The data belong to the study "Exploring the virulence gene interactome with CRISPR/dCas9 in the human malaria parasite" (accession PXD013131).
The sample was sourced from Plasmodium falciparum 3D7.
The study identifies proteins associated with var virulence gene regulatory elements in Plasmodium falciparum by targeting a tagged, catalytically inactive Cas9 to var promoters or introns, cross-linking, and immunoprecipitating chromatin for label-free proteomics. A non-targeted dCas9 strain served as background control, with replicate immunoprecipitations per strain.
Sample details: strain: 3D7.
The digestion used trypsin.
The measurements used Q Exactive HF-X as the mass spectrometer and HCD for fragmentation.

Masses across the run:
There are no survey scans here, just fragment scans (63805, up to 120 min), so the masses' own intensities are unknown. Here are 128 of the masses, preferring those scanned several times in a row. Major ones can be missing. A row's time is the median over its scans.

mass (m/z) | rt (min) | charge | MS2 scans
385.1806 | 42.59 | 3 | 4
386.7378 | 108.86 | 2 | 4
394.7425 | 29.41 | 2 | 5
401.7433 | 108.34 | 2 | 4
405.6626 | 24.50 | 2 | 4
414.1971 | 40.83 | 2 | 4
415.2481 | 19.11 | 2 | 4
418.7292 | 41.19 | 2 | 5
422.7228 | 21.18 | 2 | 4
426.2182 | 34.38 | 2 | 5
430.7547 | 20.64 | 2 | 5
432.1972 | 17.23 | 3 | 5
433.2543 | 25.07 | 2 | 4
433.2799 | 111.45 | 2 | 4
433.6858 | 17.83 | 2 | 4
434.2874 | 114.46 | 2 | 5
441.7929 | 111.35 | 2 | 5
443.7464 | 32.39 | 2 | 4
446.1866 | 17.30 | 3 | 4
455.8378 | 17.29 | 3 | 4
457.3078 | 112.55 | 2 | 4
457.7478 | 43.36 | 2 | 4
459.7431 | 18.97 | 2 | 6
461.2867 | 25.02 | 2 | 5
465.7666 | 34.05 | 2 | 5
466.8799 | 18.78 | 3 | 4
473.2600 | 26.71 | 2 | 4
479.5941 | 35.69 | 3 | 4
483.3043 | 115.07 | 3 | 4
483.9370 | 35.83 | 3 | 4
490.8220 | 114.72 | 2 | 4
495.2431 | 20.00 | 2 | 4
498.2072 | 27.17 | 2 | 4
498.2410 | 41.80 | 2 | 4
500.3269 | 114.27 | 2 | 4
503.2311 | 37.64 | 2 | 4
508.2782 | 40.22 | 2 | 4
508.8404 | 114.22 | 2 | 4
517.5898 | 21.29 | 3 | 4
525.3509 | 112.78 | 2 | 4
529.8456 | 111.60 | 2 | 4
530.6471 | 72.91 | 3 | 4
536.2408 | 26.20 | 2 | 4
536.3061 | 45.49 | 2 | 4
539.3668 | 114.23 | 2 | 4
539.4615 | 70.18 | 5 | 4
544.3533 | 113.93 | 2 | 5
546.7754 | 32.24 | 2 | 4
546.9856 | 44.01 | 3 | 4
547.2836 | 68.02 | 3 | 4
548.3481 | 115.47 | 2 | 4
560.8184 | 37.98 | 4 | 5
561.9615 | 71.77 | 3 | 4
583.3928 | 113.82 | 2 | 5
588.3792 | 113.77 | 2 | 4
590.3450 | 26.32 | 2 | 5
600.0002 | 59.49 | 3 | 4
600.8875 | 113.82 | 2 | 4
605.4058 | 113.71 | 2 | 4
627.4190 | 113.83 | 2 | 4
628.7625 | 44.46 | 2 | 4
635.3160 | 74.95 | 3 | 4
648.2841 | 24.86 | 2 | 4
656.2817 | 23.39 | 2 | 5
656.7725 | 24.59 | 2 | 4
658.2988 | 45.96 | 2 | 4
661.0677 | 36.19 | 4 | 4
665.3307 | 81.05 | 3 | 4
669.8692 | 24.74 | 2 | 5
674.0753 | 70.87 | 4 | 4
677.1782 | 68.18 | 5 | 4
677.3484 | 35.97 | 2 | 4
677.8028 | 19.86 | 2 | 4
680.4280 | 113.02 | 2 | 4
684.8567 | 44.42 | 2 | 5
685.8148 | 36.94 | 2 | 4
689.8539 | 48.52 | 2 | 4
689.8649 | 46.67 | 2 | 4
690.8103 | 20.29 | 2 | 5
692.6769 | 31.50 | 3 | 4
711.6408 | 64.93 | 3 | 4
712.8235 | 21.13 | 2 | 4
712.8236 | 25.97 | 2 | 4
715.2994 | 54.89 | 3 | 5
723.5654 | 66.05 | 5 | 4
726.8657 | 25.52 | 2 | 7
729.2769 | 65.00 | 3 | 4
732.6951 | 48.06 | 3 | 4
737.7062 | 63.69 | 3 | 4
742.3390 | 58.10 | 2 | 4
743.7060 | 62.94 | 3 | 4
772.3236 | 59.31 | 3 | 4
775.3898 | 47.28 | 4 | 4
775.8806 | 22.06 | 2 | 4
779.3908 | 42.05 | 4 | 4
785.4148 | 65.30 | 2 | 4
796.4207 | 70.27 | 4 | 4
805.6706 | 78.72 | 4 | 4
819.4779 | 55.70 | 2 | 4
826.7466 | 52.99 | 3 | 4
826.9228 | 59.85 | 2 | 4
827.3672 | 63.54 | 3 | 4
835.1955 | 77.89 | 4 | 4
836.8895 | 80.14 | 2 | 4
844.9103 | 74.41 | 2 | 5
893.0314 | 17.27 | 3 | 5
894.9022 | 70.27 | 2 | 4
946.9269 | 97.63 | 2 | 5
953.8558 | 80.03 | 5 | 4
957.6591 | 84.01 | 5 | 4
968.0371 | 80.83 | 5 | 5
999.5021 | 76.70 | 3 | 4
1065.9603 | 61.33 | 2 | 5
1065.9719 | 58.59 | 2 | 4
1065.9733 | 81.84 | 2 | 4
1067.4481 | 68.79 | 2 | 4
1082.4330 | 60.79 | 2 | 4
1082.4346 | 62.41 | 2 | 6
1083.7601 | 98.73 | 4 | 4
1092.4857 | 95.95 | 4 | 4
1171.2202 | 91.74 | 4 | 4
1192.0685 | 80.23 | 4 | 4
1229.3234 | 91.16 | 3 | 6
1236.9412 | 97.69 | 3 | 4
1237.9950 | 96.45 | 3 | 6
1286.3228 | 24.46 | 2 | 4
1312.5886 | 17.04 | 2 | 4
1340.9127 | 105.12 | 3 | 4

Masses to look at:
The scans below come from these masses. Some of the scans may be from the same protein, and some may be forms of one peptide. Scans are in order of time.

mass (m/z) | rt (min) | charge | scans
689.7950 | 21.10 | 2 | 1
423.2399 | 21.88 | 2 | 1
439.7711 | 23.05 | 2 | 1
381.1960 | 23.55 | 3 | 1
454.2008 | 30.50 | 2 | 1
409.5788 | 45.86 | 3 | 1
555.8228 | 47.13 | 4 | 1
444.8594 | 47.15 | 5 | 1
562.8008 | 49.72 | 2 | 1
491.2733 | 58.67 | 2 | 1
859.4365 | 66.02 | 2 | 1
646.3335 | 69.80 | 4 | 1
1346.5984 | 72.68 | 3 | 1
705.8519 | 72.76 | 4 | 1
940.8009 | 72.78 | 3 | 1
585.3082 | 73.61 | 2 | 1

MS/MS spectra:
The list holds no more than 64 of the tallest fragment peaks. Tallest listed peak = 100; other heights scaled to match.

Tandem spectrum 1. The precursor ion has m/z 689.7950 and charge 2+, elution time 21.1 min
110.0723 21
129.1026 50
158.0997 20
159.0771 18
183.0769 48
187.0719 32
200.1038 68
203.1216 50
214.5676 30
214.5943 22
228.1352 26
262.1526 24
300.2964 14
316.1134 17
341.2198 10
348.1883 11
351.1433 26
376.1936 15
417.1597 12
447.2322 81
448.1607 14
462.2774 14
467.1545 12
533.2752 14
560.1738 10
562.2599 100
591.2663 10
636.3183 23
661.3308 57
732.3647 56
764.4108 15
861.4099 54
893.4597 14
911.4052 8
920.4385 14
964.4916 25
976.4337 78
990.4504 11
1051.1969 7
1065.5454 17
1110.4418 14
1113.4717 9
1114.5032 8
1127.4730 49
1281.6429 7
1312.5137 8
Sequences that fit: unknown

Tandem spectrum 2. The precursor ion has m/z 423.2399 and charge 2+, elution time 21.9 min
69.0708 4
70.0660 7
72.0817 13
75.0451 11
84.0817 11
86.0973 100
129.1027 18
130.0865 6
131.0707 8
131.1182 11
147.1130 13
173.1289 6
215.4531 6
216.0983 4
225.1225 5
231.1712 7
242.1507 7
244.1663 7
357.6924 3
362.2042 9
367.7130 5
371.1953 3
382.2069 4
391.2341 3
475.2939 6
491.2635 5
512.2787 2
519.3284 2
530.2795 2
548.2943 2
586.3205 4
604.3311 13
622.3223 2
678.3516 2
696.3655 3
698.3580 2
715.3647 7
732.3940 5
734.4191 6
Sequences that fit:
1. IQELSQK (98%)
Fragment annotation:
84.0817,Imm-K-NH3
86.0973,Imm-L/I
129.1027,y1-H2O
130.0865,y1-NH3
147.1130,y1
216.0983,int(SQ)
225.1225,b2-NH3
242.1507,b2
357.6924,y6-H2O 2+
362.2042,y3
371.1953,b3
475.2939,y4
586.3205,y5-H2O
604.3311,y5
715.3647,y6-NH3
732.3940,y6

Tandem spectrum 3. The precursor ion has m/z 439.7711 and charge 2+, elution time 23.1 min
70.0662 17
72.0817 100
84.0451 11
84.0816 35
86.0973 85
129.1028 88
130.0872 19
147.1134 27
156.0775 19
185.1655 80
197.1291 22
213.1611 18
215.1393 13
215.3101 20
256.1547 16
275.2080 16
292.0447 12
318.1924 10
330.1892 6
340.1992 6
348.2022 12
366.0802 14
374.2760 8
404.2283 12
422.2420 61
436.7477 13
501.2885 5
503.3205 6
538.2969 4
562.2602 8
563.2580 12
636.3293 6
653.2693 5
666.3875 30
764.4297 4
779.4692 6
Sequences that fit:
1. VIYEVKK (99%)
Fragment annotation:
72.0817,Imm-V
84.0451,Imm-E-H2O
84.0816,Imm-K-NH3
86.0973,Imm-L/I
129.1028,y1-H2O
130.0872,y1-NH3
147.1134,y1
185.1655,a2
213.1611,b2
275.2080,y2
374.2760,y3
503.3205,y4
666.3875,y5
779.4692,y6

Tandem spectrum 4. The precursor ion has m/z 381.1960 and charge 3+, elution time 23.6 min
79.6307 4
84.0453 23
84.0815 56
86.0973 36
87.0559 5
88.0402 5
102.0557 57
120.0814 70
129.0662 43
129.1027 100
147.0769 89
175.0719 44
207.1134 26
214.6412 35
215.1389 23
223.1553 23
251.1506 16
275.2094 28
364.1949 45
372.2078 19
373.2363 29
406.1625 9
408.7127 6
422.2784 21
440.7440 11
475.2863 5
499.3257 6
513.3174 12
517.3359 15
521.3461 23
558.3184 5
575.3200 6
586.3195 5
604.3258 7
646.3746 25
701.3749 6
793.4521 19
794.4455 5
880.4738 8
Sequences that fit:
1. SSSSFEEIKK (99%)
Fragment annotation:
84.0453,Imm-E-H2O
84.0815,Imm-K-NH3
86.0973,Imm-L/I
102.0557,Imm-E
120.0814,Imm-F
129.1027,y1-H2O
147.0769,a2
175.0719,b2
275.2094,y2
406.1625,int(FEE)
440.7440,y7 2+
499.3257,y4-H2O
517.3359,y4
646.3746,y5
793.4521,y6
880.4738,y7

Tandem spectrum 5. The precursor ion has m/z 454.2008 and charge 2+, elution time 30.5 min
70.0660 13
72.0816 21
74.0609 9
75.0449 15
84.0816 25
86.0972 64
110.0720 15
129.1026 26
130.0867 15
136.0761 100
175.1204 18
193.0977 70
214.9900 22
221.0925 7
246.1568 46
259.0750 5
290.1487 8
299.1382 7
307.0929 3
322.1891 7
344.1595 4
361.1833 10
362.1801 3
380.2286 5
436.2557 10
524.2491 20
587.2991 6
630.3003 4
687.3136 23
Sequences that fit:
1. GYYYDAR (99%)
Fragment annotation:
136.0761,Imm-Y
175.1204,y1
193.0977,a2
221.0925,b2
246.1568,y2
344.1595,y5 2+
361.1833,y3
524.2491,y4
687.3136,y5

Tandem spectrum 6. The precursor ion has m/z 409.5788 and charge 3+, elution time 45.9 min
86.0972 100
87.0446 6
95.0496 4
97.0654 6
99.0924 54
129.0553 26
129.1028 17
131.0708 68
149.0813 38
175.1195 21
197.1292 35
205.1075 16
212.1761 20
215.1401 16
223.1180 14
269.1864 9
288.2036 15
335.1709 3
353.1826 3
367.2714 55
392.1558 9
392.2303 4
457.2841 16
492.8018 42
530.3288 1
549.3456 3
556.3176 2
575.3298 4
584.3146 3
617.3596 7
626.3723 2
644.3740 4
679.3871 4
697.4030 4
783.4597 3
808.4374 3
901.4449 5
Sequences that fit:
1. EVQRIAELLR (99%)
Fragment annotation:
86.0972,Imm-L/I
175.1195,y1
288.2036,y2
530.3288,y4
549.3456,y9 2+
626.3723,b5
679.3871,b6-H2O
697.4030,b6
808.4374,b7-H2O

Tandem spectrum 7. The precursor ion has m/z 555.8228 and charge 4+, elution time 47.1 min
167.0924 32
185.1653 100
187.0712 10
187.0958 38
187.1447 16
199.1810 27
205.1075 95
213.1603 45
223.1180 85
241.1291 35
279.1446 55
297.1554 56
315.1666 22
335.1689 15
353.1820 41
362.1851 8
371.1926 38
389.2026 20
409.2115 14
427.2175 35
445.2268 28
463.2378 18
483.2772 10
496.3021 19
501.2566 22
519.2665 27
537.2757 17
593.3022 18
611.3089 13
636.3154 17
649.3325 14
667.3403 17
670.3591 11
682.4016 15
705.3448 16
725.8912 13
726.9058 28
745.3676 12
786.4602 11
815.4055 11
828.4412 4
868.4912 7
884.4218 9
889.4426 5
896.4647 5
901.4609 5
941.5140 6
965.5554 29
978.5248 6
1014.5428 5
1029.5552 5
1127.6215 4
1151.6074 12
Sequences that fit:
1. ILSTLNKEDLKPSVSVALHR (90%)
Fragment annotation:
199.1810,a2
483.2772,y9 2+
496.3021,y4
682.4016,y6
725.8912,y13 2+
868.4912,y8
965.5554,y9
1014.5428,b9
1127.6215,b10

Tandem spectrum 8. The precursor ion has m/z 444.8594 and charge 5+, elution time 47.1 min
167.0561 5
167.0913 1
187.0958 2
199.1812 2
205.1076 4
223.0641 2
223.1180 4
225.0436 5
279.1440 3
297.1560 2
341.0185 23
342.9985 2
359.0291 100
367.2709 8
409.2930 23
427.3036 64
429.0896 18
Sequences that fit:
1. ILSTLNKEDLKPSVSVALHR (60%)
Fragment annotation:
199.1812,a2

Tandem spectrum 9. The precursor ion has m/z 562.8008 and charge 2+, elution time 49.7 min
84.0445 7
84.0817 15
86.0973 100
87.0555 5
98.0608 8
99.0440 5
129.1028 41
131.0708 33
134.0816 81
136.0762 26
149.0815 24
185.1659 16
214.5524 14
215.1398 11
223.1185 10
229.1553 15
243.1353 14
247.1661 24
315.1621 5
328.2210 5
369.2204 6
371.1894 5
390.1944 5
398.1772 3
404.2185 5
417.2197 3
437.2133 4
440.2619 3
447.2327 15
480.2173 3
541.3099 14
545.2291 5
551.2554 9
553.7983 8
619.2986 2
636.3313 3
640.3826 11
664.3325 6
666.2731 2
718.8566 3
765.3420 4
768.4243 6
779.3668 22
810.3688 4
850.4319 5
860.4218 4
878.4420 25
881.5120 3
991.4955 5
Sequences that fit: unassigned

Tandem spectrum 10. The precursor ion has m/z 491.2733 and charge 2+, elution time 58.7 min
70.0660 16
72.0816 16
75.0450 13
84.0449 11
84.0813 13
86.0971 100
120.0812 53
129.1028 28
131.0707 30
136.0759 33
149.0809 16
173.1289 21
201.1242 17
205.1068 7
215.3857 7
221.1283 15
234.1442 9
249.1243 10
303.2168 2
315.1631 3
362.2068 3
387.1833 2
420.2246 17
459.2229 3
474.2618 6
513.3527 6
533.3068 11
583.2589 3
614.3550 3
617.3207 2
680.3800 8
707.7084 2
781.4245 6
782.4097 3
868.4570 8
Sequences that fit:
1. LSTFIWSK (99%)
Fragment annotation:
84.0813,Imm-K-NH3
86.0971,Imm-L/I
120.0812,Imm-F
129.1028,y1-H2O
173.1289,a2
201.1242,b2
221.1283,int(TF-CO)
234.1442,y2
249.1243,int(TF)
362.2068,int(TFI)
420.2246,y3
533.3068,y4
680.3800,y5
781.4245,y6
868.4570,y7

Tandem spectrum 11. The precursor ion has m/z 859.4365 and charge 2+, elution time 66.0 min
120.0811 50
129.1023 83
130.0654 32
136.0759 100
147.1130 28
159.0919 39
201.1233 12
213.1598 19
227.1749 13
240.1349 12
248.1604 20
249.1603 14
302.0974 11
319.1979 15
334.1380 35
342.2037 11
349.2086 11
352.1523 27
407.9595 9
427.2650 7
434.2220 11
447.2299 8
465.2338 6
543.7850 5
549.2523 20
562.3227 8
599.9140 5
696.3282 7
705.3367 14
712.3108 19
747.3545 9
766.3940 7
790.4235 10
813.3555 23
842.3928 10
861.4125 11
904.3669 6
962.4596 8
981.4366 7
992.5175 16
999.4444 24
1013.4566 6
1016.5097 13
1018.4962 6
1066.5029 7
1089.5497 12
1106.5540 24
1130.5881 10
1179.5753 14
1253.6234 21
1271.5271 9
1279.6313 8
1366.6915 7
Sequences that fit:
1. TSYLFNTTDINVTTK (99%)
Fragment annotation:
120.0811,Imm-F
129.1023,y1-H2O
136.0759,Imm-Y
147.1130,y1
201.1233,int(VT)
248.1604,y2
334.1380,b3-H2O
349.2086,y3
352.1523,b3
447.2299,b4-H2O
465.2338,b4
562.3227,y5
790.4235,y7
992.5175,y9
1089.5497,y10-NH3
1106.5540,y10
1253.6234,y11

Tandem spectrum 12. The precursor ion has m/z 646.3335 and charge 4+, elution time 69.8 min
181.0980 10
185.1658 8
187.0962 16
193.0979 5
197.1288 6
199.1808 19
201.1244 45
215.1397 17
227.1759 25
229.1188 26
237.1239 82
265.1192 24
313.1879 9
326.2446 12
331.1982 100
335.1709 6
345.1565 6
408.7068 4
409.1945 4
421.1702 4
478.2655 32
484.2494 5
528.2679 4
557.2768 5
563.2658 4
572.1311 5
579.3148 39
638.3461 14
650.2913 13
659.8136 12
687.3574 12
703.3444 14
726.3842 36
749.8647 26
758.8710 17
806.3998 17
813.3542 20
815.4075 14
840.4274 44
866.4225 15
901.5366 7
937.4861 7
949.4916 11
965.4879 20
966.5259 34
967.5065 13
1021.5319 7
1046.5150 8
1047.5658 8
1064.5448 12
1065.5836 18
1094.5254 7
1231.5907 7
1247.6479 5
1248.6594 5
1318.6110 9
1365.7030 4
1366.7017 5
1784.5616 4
Sequences that fit:
1. TYSSGIKDLEHSPTLINFTFPSK (99%)
Fragment annotation:
197.1288,int(TL-H2O)
199.1808,int(LI-CO)
201.1244,int(DL-CO)
215.1397,int(TL)
227.1759,int(LI)
229.1188,int(DL)
237.1239,a2
265.1192,b2
313.1879,y3-H2O
331.1982,y3
421.1702,b4-H2O
478.2655,y4
579.3148,y5
659.8136,b12 2+
726.3842,y6
749.8647,b14-H2O 2+
758.8710,b14 2+
806.3998,b15-H2O 2+
815.4075,b15 2+
840.4274,y7
965.4879,b9
1094.5254,b10
1231.5907,b11
1247.6479,y11-NH3
1248.6594,y11-NH3 M+1
1318.6110,b12

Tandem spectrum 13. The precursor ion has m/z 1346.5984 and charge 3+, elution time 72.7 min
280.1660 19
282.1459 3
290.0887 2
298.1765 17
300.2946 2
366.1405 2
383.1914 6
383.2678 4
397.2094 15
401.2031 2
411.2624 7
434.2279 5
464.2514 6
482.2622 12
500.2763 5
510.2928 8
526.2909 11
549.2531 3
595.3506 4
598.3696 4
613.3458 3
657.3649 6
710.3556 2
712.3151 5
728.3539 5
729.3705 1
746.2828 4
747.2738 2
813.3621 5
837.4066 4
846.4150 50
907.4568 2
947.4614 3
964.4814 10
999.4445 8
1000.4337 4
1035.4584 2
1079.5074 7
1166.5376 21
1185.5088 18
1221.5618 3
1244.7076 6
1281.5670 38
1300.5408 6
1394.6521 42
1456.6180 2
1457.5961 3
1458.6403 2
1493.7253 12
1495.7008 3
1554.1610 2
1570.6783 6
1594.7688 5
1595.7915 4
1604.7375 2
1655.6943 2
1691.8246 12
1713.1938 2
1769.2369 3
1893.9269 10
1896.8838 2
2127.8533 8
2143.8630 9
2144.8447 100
Sequences that fit: no reliable match

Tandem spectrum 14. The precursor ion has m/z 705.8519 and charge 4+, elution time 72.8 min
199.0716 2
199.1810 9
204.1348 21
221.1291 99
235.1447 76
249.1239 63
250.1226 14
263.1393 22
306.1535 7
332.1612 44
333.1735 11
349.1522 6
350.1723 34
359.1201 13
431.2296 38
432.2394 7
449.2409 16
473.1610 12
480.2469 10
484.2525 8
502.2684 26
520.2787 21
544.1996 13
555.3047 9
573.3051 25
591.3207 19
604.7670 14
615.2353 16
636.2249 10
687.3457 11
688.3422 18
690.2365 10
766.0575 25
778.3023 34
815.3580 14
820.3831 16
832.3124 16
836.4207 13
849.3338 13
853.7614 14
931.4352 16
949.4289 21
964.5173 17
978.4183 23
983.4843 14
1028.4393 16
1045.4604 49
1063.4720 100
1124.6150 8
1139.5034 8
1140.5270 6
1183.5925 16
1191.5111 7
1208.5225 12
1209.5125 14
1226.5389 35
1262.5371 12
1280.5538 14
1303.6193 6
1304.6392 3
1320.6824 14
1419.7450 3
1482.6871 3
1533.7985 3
Sequences that fit:
1. VYFDPAHESGAINVNEIKENIFEGK (90%)
Fragment annotation:
204.1348,y2
235.1447,a2
263.1393,b2
333.1735,y3
480.2469,y4
573.3051,y15 3+
766.0575,y21 3+
836.4207,y7
964.5173,y8
1028.4393,b9-H2O
1320.6824,y11
1419.7450,y12
1482.6871,b14-H2O
1533.7985,y13

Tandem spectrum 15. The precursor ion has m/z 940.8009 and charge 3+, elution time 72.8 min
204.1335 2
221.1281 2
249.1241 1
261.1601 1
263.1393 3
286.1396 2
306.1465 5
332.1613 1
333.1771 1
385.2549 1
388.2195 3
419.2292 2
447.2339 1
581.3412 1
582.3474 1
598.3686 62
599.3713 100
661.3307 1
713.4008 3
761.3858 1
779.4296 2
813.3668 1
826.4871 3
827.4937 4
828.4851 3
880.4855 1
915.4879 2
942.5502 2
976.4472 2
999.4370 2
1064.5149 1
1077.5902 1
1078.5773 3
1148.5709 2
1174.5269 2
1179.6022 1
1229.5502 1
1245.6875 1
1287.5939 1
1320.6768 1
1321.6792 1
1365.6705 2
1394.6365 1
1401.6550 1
The same neutral mass as scan 14, at another charge and at about the same time. The peaks in common include scan 14's b2, y2, y3 and y11.
Sequences that fit:
1. VYFDPAHESGAINVNEIKENIFEGK (90%)
Fragment annotation:
204.1335,y2
263.1393,b2
333.1771,y3
1077.5902,y9
1148.5709,y21 2+
1174.5269,b11
1287.5939,b12
1320.6768,y11
1321.6792,y11 M+1
1401.6550,b13

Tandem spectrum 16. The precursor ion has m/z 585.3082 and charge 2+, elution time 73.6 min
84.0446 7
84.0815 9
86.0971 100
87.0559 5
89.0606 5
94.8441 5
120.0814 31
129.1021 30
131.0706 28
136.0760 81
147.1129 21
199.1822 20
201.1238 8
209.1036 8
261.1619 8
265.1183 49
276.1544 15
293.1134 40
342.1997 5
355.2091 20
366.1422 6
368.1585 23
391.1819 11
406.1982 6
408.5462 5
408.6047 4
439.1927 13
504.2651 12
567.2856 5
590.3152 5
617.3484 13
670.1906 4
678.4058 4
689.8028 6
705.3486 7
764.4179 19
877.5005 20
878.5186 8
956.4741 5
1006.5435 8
Sequences that fit:
1. YELFILDEK (99%)
Fragment annotation:
84.0446,Imm-E-H2O
84.0815,Imm-K-NH3
86.0971,Imm-L/I
120.0814,Imm-F
129.1021,y1-H2O
136.0760,Imm-Y
147.1129,y1
265.1183,a2
276.1544,y2
293.1134,b2
342.1997,int(ILD)
391.1819,y3
406.1982,b3
504.2651,y4
617.3484,y5
764.4179,y6
877.5005,y7
1006.5435,y8

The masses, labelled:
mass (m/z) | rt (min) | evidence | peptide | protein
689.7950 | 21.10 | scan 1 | not assigned | -
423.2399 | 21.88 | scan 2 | IQELSQK | Regulator of chromosome condensation, putative (C0H4M6)
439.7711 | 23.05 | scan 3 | VIYEVKK | 3-methyl-2-oxobutanoate dehydrogenase (2-methylpropanoyl-transferring) (Q8I0X1)
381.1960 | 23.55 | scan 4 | SSSSFEEIKK | 3-methyl-2-oxobutanoate dehydrogenase (2-methylpropanoyl-transferring) (Q8I0X1)
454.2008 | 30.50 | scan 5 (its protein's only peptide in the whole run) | GYYYDAR | Bax inhibitor 1, putative (Q8I4U9) (rests on one peptide)
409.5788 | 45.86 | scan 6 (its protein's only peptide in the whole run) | EVQRIAELLR | EMP1 protein (A0A5P1A2T7) (rests on one peptide)
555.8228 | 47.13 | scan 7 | ILSTLNKEDLKPSVSVALHR | 26S protease regulatory subunit 6B, putative (Q8I1V1)
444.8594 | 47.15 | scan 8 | ILSTLNKEDLKPSVSVALHR (uncertain) | 26S protease regulatory subunit 6B, putative (Q8I1V1), if the peptide is right
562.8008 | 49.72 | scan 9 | not assigned | -
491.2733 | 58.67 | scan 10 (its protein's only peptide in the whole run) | LSTFIWSK | Mitochondrial chaperone BCS1, putative (C6KSN2) (rests on one peptide)
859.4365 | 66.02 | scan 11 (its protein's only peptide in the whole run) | TSYLFNTTDINVTTK | Polyubiquitin binding protein, putative (A0A5K1K8W0) (rests on one peptide)
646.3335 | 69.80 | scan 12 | TYSSGIKDLEHSPTLINFTFPSK | Regulator of chromosome condensation, putative (C0H4M6)
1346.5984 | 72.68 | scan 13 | not assigned | -
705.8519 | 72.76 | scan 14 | VYFDPAHESGAINVNEIKENIFEGK | ERC
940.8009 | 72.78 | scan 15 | VYFDPAHESGAINVNEIKENIFEGK | ERC
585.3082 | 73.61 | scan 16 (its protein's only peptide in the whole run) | YELFILDEK | Conserved oligomeric Golgi complex subunit 2, putative (Q8II59) (rests on one peptide)

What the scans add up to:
- Scans 2 and 12: 2 peptides of Regulator of chromosome condensation, putative (PF3D7_0711500, C0H4M6). These scans cover residues 76-98 and 311-317 of its 688 residues.
- Scans 3 and 4: 2 peptides of 3-methyl-2-oxobutanoate dehydrogenase (2-methylpropanoyl-transferring) (PF3D7_0504600, Q8I0X1). These scans cover residues 51-60 and 372-378 of its 381 residues.